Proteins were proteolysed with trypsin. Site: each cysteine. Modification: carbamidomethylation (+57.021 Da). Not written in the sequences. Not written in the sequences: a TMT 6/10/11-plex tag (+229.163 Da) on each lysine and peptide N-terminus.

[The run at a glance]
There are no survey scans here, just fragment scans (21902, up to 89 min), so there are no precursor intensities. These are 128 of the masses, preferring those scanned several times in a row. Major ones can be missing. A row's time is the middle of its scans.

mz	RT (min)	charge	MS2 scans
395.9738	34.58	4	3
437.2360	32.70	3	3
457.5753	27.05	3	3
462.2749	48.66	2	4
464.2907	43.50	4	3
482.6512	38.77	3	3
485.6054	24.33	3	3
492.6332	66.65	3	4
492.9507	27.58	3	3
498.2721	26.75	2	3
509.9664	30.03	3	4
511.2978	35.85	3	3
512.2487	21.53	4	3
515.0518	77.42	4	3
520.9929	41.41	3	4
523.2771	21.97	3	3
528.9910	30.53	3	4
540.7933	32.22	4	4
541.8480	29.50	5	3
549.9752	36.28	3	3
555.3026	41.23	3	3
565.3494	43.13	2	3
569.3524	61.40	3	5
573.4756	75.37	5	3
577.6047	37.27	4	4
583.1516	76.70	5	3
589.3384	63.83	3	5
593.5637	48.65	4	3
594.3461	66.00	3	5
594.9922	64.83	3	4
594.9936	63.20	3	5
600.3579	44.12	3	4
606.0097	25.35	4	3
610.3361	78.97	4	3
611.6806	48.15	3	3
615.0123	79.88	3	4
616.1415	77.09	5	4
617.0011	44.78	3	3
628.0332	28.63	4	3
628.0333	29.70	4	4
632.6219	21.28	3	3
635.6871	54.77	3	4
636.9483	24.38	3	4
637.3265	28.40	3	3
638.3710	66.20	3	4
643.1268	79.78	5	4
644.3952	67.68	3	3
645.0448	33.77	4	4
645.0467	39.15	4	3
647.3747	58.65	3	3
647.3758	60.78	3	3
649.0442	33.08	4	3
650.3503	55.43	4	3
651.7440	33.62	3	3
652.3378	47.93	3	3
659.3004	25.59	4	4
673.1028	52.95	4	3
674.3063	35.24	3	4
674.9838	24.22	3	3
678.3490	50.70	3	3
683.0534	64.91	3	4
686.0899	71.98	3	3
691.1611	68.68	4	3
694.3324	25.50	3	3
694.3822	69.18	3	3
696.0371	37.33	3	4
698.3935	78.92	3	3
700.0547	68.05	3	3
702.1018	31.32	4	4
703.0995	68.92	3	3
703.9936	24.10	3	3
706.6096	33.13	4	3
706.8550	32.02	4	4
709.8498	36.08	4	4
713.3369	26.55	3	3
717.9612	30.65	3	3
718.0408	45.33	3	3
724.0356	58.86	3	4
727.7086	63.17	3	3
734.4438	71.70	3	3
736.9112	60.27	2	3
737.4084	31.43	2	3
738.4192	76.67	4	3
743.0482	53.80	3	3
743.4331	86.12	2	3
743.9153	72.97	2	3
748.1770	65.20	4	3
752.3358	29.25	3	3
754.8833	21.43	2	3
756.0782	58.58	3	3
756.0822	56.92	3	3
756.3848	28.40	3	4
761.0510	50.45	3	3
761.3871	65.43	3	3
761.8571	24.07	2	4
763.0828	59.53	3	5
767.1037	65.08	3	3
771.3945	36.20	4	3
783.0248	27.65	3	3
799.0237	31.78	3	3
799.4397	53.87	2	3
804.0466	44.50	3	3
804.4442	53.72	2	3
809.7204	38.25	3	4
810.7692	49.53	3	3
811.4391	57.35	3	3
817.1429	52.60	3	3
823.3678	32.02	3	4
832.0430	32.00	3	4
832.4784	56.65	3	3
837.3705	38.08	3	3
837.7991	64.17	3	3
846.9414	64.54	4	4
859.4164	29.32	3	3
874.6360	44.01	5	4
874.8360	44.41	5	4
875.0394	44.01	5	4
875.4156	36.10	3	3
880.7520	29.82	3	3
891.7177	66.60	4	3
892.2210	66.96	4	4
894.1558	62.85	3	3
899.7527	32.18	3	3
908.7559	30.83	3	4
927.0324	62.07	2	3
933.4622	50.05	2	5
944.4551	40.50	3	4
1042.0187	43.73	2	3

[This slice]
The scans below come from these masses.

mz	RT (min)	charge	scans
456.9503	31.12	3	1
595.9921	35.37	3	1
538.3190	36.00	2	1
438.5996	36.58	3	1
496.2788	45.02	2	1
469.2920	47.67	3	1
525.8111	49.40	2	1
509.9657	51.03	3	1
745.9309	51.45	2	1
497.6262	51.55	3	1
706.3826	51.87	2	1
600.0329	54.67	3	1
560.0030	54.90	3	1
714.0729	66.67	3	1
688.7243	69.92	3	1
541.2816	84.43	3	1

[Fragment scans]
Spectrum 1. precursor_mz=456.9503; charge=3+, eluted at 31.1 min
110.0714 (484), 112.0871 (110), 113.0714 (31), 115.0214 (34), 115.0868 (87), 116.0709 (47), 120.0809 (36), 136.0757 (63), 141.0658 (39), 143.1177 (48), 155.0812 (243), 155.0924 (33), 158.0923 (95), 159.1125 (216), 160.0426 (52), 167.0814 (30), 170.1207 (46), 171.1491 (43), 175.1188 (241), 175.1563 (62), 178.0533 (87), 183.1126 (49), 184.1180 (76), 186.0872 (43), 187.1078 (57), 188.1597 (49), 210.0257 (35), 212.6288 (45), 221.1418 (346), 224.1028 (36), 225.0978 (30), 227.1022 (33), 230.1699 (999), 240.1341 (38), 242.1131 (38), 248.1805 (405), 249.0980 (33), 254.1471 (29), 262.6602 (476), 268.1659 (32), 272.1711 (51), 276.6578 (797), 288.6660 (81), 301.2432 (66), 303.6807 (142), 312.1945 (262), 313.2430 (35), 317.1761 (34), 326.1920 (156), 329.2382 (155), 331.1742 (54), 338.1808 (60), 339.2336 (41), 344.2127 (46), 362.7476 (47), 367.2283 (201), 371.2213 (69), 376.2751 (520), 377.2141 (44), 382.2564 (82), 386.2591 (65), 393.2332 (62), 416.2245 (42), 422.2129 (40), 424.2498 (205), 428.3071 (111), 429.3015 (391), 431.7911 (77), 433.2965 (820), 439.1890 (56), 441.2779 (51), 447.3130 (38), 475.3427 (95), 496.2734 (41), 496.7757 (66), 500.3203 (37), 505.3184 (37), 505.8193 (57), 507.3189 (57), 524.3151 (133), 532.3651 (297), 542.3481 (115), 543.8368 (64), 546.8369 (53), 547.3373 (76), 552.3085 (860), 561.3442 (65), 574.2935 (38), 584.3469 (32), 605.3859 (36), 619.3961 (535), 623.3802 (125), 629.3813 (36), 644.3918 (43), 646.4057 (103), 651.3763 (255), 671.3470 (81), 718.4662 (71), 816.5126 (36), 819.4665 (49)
Explained peaks: 110.0714 (immonium H) | 158.0923 (int(GQ-CO)) | 159.1125 (int(VS-CO)) | 184.1180 (b1++) | 186.0872 (int(GQ)) | 187.1078 (int(VS)) | 212.6288 (b2++) | 230.1699 (tag ion) | 276.6578 (b3++) | 326.1920 (b4++) | 339.2336 (a1+) | 367.2283 (b1+) | 376.2751 (y1+) | 424.2498 (b2+) | 433.2965 (y2+) | 524.3151 (a3+) | 532.3651 (y3+) | 552.3085 (b3+) | 619.3961 (y4+) | 623.3802 (a4+) | 651.3763 (b4+) | 718.4662 (y5+) | 819.4665 (b6-H2O+)
Peptide matches:
1. HGQVVSVGK - firm, 99%

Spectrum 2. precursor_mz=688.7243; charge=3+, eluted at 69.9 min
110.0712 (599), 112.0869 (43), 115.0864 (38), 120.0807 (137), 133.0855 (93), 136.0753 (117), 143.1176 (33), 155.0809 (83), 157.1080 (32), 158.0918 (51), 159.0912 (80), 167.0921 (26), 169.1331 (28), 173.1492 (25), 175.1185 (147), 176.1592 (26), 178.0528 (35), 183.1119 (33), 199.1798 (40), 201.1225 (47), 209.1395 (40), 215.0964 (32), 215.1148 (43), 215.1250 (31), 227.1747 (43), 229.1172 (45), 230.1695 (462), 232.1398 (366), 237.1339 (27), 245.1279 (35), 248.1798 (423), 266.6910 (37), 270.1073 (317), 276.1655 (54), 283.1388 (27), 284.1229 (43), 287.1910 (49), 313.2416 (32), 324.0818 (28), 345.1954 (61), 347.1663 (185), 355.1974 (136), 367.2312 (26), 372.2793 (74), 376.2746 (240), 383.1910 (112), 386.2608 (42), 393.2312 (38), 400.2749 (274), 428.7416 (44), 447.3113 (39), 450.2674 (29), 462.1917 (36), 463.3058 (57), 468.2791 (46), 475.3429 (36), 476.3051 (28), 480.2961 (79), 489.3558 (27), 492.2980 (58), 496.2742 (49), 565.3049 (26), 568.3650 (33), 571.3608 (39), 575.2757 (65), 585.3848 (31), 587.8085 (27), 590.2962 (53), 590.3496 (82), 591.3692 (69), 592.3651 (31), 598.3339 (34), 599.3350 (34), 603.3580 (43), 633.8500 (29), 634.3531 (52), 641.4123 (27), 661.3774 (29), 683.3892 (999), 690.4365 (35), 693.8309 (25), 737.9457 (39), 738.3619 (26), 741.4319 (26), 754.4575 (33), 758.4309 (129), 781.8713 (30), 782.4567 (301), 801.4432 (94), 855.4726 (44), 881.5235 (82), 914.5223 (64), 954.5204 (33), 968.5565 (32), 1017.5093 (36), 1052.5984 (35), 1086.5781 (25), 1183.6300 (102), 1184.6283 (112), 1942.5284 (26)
Explained peaks: 112.0869 (immonium R-NH3) | 157.1080 (y1-H2O+) | 158.0918 (y1-NH3+) | 175.1185 (y1+) | 215.1148 (y2-NH3+) | 230.1695 (tag ion) | 232.1398 (y2+) | 270.1073 (int(PGD)) | 284.1229 (int(PAD)) | 287.1910 (b1+) | 347.1663 (y3+) | 372.2793 (a2+) | 383.1910 (int(PADV)) | 400.2749 (b2+) | 462.1917 (y4+) | 496.2742 (int(PGDIL)) | 568.3650 (b4+) | 575.2757 (y5+) | 683.3892 (b5+) | 782.4567 (b6+) | 801.4432 (y7+) | 881.5235 (b7+) | 914.5223 (y8+) | 1086.5781 (y10+) | 1183.6300 (y11+) | 1184.6283 (y11+ isotope)
Peptide matches:
1. GLPADVVPGDILLLDDGR - firm, 99%

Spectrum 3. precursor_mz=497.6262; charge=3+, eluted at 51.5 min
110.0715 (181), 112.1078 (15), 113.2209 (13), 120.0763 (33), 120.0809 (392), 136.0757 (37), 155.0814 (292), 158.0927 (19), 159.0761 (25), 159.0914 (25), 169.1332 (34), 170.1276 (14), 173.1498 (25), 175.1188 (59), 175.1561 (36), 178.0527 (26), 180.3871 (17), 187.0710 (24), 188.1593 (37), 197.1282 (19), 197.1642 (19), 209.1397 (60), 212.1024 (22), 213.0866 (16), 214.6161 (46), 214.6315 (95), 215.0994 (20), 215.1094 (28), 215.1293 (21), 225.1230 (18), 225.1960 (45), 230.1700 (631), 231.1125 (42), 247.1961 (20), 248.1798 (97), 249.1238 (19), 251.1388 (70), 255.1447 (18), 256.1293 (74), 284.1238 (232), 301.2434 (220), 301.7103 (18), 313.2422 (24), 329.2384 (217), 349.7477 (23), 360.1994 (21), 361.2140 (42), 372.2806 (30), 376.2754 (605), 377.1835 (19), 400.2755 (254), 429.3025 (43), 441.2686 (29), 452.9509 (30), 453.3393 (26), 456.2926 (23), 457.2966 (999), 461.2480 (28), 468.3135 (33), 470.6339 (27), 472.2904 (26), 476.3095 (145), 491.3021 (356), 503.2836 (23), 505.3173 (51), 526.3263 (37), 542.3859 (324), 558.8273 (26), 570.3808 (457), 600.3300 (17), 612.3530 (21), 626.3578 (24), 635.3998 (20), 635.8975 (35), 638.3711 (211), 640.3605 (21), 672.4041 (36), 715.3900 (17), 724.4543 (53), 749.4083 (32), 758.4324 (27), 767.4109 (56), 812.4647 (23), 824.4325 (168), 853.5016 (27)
Explained peaks: 120.0809 (immonium F) | 155.0814 (int(PG)) | 159.0761 (int(GE-CO)) | 187.0710 (int(GE)) | 230.1700 (tag ion) | 284.1238 (int(PGE)) | 301.2434 (a1+) | 329.2384 (b1+) | 372.2806 (a2+) | 376.2754 (y1+) | 400.2755 (b2+) | 429.3025 (a3+) | 457.2966 (b3+) | 461.2480 (y6++) | 491.3021 (y2+) | 542.3859 (a4+) | 570.3808 (b4+) | 638.3711 (y3+) | 724.4543 (b6+) | 749.4083 (y4-H2O+) | 767.4109 (y4+) | 824.4325 (y5+) | 853.5016 (b7+)
Peptide matches:
1. VAGIPGEFDK - firm, 99%

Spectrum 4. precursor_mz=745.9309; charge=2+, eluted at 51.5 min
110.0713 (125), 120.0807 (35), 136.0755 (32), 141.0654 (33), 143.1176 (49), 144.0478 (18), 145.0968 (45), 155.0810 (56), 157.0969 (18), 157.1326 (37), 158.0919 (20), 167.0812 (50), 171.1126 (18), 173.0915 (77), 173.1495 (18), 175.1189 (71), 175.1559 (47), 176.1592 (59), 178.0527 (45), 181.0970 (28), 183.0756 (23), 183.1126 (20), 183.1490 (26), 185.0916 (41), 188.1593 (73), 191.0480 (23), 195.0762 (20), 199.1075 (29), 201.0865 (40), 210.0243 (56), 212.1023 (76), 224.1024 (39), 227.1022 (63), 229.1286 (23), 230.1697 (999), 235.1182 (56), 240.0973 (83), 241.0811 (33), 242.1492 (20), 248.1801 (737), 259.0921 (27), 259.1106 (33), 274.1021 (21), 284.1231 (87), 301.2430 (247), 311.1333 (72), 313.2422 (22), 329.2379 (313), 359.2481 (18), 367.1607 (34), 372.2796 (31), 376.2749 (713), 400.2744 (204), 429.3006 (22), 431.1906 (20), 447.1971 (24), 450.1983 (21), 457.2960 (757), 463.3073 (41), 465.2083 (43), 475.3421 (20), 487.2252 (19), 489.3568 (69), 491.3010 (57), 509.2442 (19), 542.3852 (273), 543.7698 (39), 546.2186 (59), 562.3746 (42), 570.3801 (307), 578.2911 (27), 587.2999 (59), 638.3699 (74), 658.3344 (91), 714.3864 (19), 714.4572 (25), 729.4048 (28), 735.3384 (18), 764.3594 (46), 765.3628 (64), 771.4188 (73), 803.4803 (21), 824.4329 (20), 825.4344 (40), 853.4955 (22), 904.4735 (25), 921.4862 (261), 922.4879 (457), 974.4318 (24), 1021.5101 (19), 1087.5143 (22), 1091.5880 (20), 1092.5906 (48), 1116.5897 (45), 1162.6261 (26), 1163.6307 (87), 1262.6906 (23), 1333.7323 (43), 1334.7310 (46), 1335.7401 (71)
The same neutral mass as scan 3, in a different charge state and at about the same time. Shared peaks include that scan's b2+, b3+, b4+, b7+, y1+, y2+, y3+ and y5+.
Explained peaks: 120.0807 (immonium F) | 230.1697 (tag ion) | 242.1492 (int(AGI)) | 284.1231 (int(PGE)) | 301.2430 (a1+) | 329.2379 (b1+) | 359.2481 (y1-NH3+) | 372.2796 (a2+) | 376.2749 (y1+) | 400.2744 (b2+) | 429.3006 (a3+) | 431.1906 (int(PGEF)) | 457.2960 (b3+) | 491.3010 (y2+) | 542.3852 (a4+) | 546.2186 (int(PGEFD)) | 570.3801 (b4+) | 638.3699 (y3+) | 824.4329 (y5+) | 853.4955 (b7+) | 921.4862 (y6+) | 1091.5880 (y8+) | 1162.6261 (y9+)
Peptide matches:
1. VAGIPGEFDK - good, 90%

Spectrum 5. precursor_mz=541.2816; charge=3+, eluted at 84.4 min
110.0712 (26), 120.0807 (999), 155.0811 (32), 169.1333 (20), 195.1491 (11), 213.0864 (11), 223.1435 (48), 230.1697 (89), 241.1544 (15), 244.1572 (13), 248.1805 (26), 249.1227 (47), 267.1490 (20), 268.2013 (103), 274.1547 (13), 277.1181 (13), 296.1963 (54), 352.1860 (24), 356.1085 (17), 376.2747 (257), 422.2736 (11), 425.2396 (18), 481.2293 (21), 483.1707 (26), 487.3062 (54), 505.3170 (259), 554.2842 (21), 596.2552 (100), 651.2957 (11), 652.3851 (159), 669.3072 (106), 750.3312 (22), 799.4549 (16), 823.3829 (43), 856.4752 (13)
Explained peaks: no ion series assigned
Peptide matches: no confident match

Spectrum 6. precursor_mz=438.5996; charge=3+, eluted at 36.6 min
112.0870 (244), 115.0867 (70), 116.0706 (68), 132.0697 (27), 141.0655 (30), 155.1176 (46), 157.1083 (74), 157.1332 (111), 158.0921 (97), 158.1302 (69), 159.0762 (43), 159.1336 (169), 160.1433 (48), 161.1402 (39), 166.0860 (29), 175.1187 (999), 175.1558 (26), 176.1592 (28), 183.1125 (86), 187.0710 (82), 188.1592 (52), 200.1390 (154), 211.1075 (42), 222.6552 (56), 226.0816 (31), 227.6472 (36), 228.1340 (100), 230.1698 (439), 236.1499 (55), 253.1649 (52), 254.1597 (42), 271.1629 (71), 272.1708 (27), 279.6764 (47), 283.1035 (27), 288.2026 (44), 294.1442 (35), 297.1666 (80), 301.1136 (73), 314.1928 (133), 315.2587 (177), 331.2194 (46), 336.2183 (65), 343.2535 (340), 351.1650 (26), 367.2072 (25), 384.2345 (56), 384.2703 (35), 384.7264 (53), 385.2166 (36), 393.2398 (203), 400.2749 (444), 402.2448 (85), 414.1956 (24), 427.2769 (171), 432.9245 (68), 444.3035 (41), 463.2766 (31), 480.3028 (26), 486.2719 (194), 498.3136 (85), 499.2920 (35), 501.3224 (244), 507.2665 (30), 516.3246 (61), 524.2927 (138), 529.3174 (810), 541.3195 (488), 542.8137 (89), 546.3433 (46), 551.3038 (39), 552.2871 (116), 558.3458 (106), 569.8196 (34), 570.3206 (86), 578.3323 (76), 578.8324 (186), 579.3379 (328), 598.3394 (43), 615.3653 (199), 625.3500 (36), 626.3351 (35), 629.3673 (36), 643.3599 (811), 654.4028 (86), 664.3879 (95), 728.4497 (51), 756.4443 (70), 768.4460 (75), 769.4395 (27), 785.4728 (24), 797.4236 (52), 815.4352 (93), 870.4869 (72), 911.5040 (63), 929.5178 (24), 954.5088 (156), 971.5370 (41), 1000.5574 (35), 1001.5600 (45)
Explained peaks: 112.0870 (immonium R-NH3) | 157.1083 (y1-H2O+) | 158.0921 (y1-NH3+) | 159.0762 (int(GE-CO)) | 175.1187 (y1+) | 187.0710 (int(GE)) | 200.1390 (int(NI-CO)) | 222.6552 (y3++) | 228.1340 (int(NI)) | 230.1698 (tag ion) | 271.1629 (y4-NH3++) | 279.6764 (y4++) | 283.1035 (int(GEN-H2O)) | 301.1136 (int(GEN)) | 314.1928 (y2-NH3+) | 315.2587 (a1+) | 331.2194 (y2+) | 336.2183 (y5++) | 343.2535 (b1+) | 384.2345 (int(NIR)) | 384.7264 (y6-NH3++) | 393.2398 (y6++) | 400.2749 (b2+) | 414.1956 (int(GENI)) | 427.2769 (y3-NH3+) | 432.9245 (p-NH3+++) | 444.3035 (y3+) | 486.2719 (y8++) | 501.3224 (a3+) | 529.3174 (b3+) | 541.3195 (y4-NH3+) | 558.3458 (y4+) | 615.3653 (a4+) | 625.3500 (b4-H2O+) | 626.3351 (b4-NH3+) | 643.3599 (b4+) | 654.4028 (y5-NH3+) | 728.4497 (a5+) | 756.4443 (b5+) | 768.4460 (y6-NH3+) | 785.4728 (y6+) | 870.4869 (b6+) | 954.5088 (y8-NH3+) | 971.5370 (y8+)
Peptide matches:
1. IGENINIRR - firm, 99%

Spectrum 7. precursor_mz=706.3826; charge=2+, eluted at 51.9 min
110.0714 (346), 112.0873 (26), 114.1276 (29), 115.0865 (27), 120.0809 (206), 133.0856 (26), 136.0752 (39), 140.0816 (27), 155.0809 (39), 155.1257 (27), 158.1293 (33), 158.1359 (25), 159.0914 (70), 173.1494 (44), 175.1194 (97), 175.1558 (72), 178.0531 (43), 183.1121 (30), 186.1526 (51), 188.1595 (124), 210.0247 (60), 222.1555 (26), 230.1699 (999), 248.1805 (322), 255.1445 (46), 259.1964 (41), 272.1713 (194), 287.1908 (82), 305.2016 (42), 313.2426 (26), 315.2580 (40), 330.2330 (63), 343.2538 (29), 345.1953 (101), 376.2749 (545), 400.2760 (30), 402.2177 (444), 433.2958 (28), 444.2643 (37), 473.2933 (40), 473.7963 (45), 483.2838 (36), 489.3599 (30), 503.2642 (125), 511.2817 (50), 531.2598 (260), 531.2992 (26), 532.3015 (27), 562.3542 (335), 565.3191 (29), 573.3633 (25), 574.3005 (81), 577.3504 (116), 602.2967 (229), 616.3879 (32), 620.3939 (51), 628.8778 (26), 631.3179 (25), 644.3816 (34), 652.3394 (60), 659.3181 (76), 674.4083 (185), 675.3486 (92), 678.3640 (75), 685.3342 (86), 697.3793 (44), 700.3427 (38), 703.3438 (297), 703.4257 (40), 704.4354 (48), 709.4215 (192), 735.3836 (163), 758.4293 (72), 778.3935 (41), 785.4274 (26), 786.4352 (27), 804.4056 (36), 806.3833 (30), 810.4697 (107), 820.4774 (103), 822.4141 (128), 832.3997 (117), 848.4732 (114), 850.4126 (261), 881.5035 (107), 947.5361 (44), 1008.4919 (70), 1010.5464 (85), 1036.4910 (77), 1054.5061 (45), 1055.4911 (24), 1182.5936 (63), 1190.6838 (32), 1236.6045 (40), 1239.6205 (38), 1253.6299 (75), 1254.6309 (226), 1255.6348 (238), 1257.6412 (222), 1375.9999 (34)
Explained peaks: 120.0809 (immonium F) | 159.0914 (immonium W) | 230.1699 (tag ion) | 259.1964 (a1+) | 287.1908 (b1+) | 376.2749 (y1+) | 402.2177 (b2+) | 503.2642 (a3+) | 531.2598 (b3+) | 562.3542 (y2+) | 574.3005 (a4+) | 602.2967 (b4+) | 675.3486 (a5+) | 685.3342 (b5-H2O+) | 697.3793 (p-H2O++) | 703.3438 (b5+) | 709.4215 (y3+) | 810.4697 (y4+) | 822.4141 (a6+) | 832.3997 (b6-H2O+) | 850.4126 (b6+) | 881.5035 (y5+) | 1008.4919 (a7+) | 1010.5464 (y6+) | 1036.4910 (b7+)
Peptide matches:
1. GDEATFWK - firm, 99%

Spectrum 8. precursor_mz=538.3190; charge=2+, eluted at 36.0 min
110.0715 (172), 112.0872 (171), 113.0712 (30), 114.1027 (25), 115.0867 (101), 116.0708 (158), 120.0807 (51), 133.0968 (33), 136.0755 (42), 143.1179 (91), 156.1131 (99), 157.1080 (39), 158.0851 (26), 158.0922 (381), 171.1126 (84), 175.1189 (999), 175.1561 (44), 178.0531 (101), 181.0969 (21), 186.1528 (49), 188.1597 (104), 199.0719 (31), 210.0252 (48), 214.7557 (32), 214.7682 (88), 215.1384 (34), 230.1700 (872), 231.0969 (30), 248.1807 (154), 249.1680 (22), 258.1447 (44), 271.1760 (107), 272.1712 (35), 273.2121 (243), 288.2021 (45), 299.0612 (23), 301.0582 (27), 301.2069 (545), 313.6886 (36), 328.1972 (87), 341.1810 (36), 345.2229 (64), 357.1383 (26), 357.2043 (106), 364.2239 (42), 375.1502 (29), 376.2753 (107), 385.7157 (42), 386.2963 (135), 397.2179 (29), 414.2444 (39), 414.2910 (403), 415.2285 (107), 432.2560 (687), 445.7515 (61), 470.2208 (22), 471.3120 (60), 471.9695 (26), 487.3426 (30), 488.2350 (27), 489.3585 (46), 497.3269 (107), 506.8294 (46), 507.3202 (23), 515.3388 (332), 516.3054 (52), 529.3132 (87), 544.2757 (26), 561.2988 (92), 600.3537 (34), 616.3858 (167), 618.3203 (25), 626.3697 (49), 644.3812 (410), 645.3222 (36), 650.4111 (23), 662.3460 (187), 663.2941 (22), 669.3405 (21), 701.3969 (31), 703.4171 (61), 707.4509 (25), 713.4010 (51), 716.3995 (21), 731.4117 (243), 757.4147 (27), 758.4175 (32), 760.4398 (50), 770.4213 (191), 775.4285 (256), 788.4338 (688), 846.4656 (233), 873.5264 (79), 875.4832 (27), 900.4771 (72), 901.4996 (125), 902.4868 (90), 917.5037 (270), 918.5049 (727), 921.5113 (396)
Explained peaks: 112.0872 (immonium R-NH3) | 143.1179 (int(GL-CO)) | 157.1080 (y1-H2O+) | 158.0922 (y1-NH3+) | 171.1126 (int(GL)) | 175.1189 (y1+) | 215.1384 (int(IT)) | 230.1700 (tag ion) | 231.0969 (int(TE)) | 258.1447 (int(SGL)) | 271.1760 (y2-NH3+) | 273.2121 (a1+) | 288.2021 (y2+) | 301.2069 (b1+) | 328.1972 (y3-NH3+) | 345.2229 (y3+) | 375.1502 (int(TESG)) | 386.2963 (a2+) | 414.2444 (y4-H2O+) | 414.2910 (b2+) | 415.2285 (y4-NH3+) | 432.2560 (y4+) | 487.3426 (a3+) | 497.3269 (b3-H2O+) | 515.3388 (b3+) | 529.3132 (p-H2O++) | 544.2757 (y5-NH3+) | 561.2988 (y5+) | 616.3858 (a4+) | 626.3697 (b4-H2O+) | 644.3812 (b4+) | 645.3222 (y6-NH3+) | 662.3460 (y6+) | 703.4171 (a5+) | 713.4010 (b5-H2O+) | 731.4117 (b5+) | 757.4147 (y7-H2O+) | 760.4398 (a6+) | 770.4213 (b6-H2O+) | 775.4285 (y7+) | 788.4338 (b6+)
Peptide matches:
1. AITESGLR - firm, 99%

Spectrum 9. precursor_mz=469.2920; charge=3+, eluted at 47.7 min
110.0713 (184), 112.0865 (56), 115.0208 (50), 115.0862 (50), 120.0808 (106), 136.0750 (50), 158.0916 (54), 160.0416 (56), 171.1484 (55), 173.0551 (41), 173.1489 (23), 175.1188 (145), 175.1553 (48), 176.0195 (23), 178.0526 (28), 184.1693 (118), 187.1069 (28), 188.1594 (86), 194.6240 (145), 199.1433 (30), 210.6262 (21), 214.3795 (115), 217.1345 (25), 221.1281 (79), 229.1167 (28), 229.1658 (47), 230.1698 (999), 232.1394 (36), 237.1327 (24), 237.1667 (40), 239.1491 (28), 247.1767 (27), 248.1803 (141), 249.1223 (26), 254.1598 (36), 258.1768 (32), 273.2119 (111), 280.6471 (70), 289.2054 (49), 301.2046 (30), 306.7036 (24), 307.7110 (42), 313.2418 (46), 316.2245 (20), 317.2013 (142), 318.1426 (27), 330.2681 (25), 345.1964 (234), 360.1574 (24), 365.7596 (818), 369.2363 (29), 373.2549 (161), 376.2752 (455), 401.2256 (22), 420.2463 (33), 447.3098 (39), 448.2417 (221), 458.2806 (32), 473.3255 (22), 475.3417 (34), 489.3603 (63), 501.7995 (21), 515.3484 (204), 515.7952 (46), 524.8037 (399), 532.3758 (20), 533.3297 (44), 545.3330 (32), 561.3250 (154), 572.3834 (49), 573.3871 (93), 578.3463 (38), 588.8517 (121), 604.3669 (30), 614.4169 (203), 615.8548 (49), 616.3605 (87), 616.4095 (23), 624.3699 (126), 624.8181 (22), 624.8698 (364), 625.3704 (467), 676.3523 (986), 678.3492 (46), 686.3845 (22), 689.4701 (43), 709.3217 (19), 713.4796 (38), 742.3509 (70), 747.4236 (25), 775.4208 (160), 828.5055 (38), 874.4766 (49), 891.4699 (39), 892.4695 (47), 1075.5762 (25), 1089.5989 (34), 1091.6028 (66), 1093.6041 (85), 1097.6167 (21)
Explained peaks: 112.0865 (immonium R-NH3) | 230.1698 (tag ion) | 258.1768 (y2-NH3++) | 289.2054 (a1+) | 307.7110 (y3-NH3++) | 316.2245 (y3++) | 317.2013 (b1+) | 360.1574 (int(MLD)) | 365.7596 (y4++) | 376.2752 (y1+) | 420.2463 (a2+) | 448.2417 (b2+) | 515.3484 (y2-NH3+) | 515.7952 (b7++) | 532.3758 (y2+) | 533.3297 (a3+) | 545.3330 (y7++) | 561.3250 (b3+) | 614.4169 (y3-NH3+) | 676.3523 (b4+) | 713.4796 (y4-NH3+) | 747.4236 (a5+) | 775.4208 (b5+) | 828.5055 (y5-NH3+)
Peptide matches:
1. SMLDVVRK - firm, 99%

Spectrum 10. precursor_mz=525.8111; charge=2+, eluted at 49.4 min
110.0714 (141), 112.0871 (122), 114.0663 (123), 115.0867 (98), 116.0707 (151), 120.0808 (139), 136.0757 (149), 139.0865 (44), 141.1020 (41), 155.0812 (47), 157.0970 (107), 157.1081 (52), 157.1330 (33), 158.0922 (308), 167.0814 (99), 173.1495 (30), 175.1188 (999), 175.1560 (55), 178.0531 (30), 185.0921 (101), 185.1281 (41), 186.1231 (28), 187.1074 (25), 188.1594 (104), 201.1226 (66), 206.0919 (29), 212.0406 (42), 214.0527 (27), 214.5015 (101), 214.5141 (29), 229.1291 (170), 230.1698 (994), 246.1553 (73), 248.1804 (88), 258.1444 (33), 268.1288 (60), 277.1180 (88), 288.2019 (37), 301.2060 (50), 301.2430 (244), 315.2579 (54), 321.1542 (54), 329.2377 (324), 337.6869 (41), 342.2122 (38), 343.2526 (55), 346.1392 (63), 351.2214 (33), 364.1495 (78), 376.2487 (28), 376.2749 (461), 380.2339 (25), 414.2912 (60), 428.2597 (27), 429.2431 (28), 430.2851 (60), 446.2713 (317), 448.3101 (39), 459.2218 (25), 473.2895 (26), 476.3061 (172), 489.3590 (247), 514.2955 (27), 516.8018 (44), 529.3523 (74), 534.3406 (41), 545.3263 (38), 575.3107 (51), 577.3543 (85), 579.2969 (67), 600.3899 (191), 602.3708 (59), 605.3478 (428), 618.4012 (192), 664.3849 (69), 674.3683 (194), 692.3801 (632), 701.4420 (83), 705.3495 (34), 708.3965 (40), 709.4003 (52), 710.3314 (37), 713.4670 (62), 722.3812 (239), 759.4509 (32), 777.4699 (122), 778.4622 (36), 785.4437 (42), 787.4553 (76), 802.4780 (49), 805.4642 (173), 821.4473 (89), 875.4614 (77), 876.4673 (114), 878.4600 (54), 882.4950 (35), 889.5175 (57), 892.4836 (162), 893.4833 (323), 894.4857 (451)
Explained peaks: 112.0871 (immonium R-NH3) | 120.0808 (immonium F) | 157.1081 (y1-H2O+) | 157.1330 (int(LA-CO)) | 158.0922 (y1-NH3+) | 175.1188 (y1+) | 185.1281 (int(LA)) | 201.1226 (int(SL)) | 229.1291 (y2-NH3+) | 230.1698 (tag ion) | 246.1553 (y2+) | 277.1180 (int(FE)) | 301.2430 (a1+) | 329.2377 (b1+) | 342.2122 (y3-NH3+) | 346.1392 (int(FES-H2O)) | 364.1495 (int(FES)) | 428.2597 (y4-H2O+) | 429.2431 (y4-NH3+) | 446.2713 (y4+) | 448.3101 (a2+) | 476.3061 (b2+) | 516.8018 (p-H2O++) | 575.3107 (y5+) | 577.3543 (a3+) | 605.3478 (b3+) | 664.3849 (a4+) | 674.3683 (b4-H2O+) | 692.3801 (b4+) | 705.3495 (y6-NH3+) | 722.3812 (y6+) | 777.4699 (a5+) | 787.4553 (b5-H2O+) | 805.4642 (b5+)
Peptide matches:
1. VFESLAR - firm, 99%

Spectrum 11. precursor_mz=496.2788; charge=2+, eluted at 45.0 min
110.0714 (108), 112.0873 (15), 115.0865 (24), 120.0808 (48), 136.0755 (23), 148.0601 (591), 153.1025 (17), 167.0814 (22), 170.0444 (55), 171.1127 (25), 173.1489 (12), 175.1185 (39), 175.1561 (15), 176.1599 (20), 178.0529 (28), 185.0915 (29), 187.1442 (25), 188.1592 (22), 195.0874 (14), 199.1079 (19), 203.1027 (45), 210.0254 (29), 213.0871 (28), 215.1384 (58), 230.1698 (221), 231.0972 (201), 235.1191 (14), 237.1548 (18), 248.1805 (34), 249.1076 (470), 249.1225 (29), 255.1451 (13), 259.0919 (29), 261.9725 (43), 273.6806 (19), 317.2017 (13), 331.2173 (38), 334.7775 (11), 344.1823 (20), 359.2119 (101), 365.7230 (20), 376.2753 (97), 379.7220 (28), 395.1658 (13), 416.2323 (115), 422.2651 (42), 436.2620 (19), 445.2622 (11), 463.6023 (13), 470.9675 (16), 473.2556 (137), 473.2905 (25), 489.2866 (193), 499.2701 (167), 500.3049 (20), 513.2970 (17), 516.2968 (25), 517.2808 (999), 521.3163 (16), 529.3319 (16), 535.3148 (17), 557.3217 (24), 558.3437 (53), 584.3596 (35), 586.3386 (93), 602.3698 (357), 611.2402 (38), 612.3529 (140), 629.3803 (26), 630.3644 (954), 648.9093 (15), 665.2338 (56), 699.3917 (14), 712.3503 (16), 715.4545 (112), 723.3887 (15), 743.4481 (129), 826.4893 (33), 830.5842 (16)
Explained peaks: 148.0601 (y1+) | 187.1442 (int(TL-CO)) | 215.1384 (int(TL)) | 230.1698 (tag ion) | 231.0972 (y2-H2O+) | 249.1076 (y2+) | 331.2173 (a1+) | 344.1823 (y3-H2O+) | 359.2119 (b1+) | 416.2323 (b2+) | 489.2866 (a3+) | 499.2701 (b3-H2O+) | 517.2808 (b3+) | 602.3698 (a4+) | 612.3529 (b4-H2O+) | 630.3644 (b4+) | 715.4545 (a5+) | 743.4481 (b5+) | 826.4893 (b6-H2O+)
Peptide matches:
1. EGTLITE - firm, 98%

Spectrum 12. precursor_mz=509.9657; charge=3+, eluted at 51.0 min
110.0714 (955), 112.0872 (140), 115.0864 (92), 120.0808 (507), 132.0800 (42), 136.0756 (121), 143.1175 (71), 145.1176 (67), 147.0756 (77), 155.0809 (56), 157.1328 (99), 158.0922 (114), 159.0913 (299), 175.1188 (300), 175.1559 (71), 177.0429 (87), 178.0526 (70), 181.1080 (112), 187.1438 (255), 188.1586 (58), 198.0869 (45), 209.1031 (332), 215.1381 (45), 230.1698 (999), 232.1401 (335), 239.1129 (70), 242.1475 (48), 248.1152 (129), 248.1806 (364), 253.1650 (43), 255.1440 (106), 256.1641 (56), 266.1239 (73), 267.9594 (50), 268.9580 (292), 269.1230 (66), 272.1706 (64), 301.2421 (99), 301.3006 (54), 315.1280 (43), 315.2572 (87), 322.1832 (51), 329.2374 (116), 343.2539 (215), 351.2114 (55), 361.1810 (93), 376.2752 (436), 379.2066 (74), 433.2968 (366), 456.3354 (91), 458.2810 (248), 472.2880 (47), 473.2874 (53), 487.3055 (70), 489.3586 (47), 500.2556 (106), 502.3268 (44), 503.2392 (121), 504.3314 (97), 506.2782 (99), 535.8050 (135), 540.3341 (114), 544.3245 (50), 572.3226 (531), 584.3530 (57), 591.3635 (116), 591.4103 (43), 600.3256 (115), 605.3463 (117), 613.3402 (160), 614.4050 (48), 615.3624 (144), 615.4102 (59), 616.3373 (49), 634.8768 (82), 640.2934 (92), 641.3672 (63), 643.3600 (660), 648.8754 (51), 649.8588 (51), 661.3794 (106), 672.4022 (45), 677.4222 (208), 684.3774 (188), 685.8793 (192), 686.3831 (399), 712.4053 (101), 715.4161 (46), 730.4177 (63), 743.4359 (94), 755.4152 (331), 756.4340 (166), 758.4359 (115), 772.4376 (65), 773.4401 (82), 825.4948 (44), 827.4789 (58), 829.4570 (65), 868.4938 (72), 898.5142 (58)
Explained peaks: 112.0872 (immonium R-NH3) | 158.0922 (y1-NH3+) | 175.1188 (y1+) | 230.1698 (tag ion) | 232.1401 (y2+) | 256.1641 (int(ALA)) | 301.2421 (a1+) | 315.1280 (int(ENA)) | 329.2374 (b1+) | 361.1810 (y3+) | 458.2810 (b2+) | 500.2556 (y4-NH3+) | 535.8050 (y10++) | 544.3245 (a3+) | 572.3226 (b3+) | 584.3530 (b9++) | 600.3256 (y11++) | 613.3402 (y5-NH3+) | 615.3624 (a4+) | 643.3600 (b4+) | 648.8754 (b10++) | 684.3774 (y6-NH3+) | 755.4152 (y7-NH3+) | 756.4340 (b5+) | 772.4376 (y7+) | 827.4789 (b6+) | 868.4938 (y8-NH3+) | 898.5142 (b7+)
Peptide matches:
1. VENALAALREGR - firm, 99%

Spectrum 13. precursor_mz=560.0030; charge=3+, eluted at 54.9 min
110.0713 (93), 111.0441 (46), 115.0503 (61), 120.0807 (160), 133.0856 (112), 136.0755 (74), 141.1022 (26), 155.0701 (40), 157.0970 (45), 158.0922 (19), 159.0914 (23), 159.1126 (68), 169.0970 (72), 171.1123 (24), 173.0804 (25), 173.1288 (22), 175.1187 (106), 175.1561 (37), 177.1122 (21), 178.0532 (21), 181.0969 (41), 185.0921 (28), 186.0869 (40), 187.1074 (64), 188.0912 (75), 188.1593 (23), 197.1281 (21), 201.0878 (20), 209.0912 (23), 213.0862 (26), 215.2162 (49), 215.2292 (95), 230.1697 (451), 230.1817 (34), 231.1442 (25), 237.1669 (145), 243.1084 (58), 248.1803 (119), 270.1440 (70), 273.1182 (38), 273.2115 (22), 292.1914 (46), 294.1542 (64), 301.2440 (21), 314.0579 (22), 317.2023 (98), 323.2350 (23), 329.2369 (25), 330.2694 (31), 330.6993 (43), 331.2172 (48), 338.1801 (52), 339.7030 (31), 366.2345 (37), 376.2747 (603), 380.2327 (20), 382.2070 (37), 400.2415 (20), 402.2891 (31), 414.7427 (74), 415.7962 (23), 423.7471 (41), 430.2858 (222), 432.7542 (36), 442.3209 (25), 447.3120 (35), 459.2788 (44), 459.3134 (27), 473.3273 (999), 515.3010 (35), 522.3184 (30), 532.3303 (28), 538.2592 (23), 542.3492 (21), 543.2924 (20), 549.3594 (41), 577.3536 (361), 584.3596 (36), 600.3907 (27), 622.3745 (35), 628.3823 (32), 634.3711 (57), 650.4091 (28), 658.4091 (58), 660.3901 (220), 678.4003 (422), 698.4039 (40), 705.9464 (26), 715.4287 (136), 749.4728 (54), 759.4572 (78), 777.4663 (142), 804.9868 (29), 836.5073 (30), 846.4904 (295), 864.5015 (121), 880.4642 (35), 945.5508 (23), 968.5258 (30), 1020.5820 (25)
Explained peaks: 115.0503 (int(GG)) | 120.0807 (immonium F) | 157.0970 (int(VG)) | 158.0922 (int(GQ-CO)) | 159.1126 (int(VS-CO)) | 169.0970 (int(VS-H2O)) | 186.0869 (int(GQ)) | 187.1074 (int(VS)) | 230.1697 (tag ion) | 237.1669 (y2++) | 243.1084 (int(GGQ)) | 317.2023 (b1+) | 376.2747 (y1+) | 402.2891 (a2+) | 430.2858 (b2+) | 473.3273 (y2+) | 549.3594 (a3+) | 577.3536 (b3+) | 584.3596 (y3-NH3+) | 650.4091 (a4+) | 658.4091 (y4+) | 660.3901 (b4-H2O+) | 678.4003 (b4+) | 698.4039 (y5-NH3+) | 715.4287 (y5+) | 749.4728 (a5+) | 759.4572 (b5-H2O+) | 777.4663 (b5+) | 836.5073 (a6+) | 846.4904 (b6-H2O+) | 864.5015 (b6+) | 945.5508 (b7-H2O+) | 1020.5820 (b8+)
Peptide matches:
1. SLFTVSVGGQPK - firm, 99%

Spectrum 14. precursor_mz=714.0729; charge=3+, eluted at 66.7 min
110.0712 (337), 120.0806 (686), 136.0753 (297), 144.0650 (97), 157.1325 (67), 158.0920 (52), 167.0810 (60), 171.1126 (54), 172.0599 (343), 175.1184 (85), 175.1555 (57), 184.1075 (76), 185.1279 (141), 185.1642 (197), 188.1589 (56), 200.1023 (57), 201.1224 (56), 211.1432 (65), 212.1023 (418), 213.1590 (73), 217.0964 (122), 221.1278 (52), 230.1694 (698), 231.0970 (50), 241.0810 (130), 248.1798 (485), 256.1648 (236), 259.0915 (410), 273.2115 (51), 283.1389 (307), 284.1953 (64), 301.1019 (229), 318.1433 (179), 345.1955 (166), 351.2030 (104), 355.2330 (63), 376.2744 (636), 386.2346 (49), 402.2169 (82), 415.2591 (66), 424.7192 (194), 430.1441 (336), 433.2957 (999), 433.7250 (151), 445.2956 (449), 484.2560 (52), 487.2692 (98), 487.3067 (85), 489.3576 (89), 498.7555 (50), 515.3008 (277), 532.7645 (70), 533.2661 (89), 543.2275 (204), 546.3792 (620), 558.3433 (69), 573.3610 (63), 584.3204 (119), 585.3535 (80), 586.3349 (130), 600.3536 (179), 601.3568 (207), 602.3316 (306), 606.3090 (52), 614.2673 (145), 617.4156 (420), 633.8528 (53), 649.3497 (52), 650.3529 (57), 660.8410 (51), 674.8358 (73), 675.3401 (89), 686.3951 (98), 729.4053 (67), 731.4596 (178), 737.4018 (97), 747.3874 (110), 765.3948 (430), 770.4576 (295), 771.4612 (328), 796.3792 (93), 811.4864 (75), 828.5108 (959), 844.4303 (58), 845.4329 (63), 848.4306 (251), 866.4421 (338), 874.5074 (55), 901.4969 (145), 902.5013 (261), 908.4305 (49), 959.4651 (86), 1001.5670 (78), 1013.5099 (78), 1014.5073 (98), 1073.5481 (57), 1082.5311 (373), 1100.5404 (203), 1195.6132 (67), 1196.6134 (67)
Explained peaks: 120.0806 (immonium F) | 136.0753 (immonium Y) | 157.1325 (int(AL-CO)) | 171.1126 (int(GI)) | 184.1075 (int(PN-CO)) | 185.1279 (int(AL)) | 185.1642 (int(IV-CO)) | 201.1224 (int(IS)) | 212.1023 (int(PN)) | 213.1590 (int(IV)) | 230.1694 (tag ion) | 283.1389 (int(PNA)) | 345.1955 (b1+) | 376.2744 (y1+) | 402.2169 (b2+) | 433.2957 (y2+) | 487.3067 (a3+) | 515.3008 (b3+) | 546.3792 (y3+) | 584.3204 (b4-H2O+) | 602.3316 (b4+) | 617.4156 (y4+) | 731.4596 (y5+) | 737.4018 (a5+) | 747.3874 (b5-H2O+) | 765.3948 (b5+) | 811.4864 (y6-NH3+) | 828.5108 (y6+) | 848.4306 (b6-H2O+) | 866.4421 (b6+) | 1013.5099 (b7+) | 1014.5073 (b7+ isotope) | 1082.5311 (b8-H2O+) | 1100.5404 (b8+) | 1195.6132 (b9-H2O+) | 1196.6134 (b9-H2O+ isotope)
Peptide matches:
1. DGISYTFSIVPNALGK - firm, 99%

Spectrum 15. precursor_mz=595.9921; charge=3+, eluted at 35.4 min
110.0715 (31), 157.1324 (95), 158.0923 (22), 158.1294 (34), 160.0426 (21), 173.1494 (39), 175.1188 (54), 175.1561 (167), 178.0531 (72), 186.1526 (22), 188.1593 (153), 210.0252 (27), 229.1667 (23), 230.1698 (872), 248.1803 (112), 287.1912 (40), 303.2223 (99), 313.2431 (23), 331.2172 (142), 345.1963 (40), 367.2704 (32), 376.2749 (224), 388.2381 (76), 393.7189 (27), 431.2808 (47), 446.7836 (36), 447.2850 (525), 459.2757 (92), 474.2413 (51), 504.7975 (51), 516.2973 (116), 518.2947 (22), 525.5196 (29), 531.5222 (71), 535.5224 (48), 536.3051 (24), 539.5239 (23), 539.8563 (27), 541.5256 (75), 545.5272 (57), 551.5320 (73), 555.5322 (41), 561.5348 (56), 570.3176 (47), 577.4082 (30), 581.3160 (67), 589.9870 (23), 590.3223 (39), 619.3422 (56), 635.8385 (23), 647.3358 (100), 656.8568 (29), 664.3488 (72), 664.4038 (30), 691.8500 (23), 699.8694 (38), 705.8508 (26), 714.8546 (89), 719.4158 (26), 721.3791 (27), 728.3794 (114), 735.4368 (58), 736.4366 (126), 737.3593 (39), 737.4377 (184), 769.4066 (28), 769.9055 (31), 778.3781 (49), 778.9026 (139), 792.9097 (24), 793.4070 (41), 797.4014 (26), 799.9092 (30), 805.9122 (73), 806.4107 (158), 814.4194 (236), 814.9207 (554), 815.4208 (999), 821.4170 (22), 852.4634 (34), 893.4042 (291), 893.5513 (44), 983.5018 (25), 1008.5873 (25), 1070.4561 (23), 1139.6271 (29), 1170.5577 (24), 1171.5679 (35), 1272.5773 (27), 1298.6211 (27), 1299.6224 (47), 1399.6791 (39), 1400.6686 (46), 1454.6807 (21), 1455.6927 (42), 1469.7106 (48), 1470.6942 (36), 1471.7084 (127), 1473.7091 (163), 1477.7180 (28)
Explained peaks: 230.1698 (tag ion) | 303.2223 (a1+) | 331.2172 (b1+) | 367.2704 (y2++) | 376.2749 (y1+) | 388.2381 (b2+) | 431.2808 (a3+) | 447.2850 (y3++) | 459.2757 (b3+) | 504.7975 (y4++) | 516.2973 (b4+) | 570.3176 (y5++) | 589.9870 (p-H2O+++) | 590.3223 (p-H2O+++ isotope) | 619.3422 (a5+) | 635.8385 (y6++) | 647.3358 (b5+) | 664.3488 (y7++) | 699.8694 (y8++) | 705.8508 (b9++) | 728.3794 (y9++) | 778.3781 (b6+) | 893.4042 (b7+) | 1008.5873 (y4+) | 1139.6271 (y5+)
Peptide matches:
1. TGAGMMDCKK - firm, 99%

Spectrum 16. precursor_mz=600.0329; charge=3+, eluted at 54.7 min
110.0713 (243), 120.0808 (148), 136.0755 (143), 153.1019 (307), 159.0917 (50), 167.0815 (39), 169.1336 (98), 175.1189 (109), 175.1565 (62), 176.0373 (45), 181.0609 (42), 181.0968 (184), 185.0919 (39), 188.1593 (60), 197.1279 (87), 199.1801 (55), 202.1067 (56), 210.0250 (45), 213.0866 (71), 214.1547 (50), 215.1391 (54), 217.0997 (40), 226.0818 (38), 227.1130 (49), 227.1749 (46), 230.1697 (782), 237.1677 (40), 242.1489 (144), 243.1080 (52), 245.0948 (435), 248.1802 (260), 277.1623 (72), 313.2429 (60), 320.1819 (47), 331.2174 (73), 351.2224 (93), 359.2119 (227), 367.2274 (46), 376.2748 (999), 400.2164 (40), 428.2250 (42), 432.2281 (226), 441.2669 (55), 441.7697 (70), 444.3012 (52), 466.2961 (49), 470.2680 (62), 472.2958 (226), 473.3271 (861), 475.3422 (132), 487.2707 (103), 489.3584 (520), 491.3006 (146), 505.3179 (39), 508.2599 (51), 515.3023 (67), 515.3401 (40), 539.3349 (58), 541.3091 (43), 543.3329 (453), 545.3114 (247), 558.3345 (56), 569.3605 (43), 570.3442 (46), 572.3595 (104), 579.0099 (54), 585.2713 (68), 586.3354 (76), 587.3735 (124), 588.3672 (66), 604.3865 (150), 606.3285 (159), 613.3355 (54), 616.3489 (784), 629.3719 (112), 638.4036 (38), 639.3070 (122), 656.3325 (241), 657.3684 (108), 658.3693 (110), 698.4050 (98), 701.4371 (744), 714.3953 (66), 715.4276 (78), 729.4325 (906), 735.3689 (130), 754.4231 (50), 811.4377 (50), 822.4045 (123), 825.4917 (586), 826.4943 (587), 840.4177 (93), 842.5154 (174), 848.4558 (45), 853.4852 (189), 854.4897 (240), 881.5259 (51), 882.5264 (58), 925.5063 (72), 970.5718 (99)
Explained peaks: 230.1697 (tag ion) | 237.1677 (y2++) | 376.2748 (y1+) | 432.2281 (b2+) | 473.3271 (y2+) | 545.3114 (b3+) | 569.3605 (y3-H2O+) | 570.3442 (y3-NH3+) | 587.3735 (y3+) | 616.3489 (b4+) | 698.4050 (y4-NH3+) | 701.4371 (a5+) | 715.4276 (y4+) | 729.4325 (b5+) | 842.5154 (b6+) | 970.5718 (b7+)
Peptide matches:
1. SDIALIQIQNPK - firm, 99%

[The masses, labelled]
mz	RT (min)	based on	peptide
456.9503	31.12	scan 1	HGQVVSVGK
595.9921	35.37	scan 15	TGAGMMDCKK
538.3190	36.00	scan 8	AITESGLR
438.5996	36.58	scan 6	IGENINIRR
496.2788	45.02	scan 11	EGTLITE
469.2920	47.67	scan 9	SMLDVVRK
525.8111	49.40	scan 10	VFESLAR
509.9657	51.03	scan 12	VENALAALREGR
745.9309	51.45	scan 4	VAGIPGEFDK
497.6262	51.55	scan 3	VAGIPGEFDK
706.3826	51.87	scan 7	GDEATFWK
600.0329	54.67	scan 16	SDIALIQIQNPK
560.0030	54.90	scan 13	SLFTVSVGGQPK
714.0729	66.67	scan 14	DGISYTFSIVPNALGK
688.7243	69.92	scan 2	GLPADVVPGDILLLDDGR
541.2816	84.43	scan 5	not assigned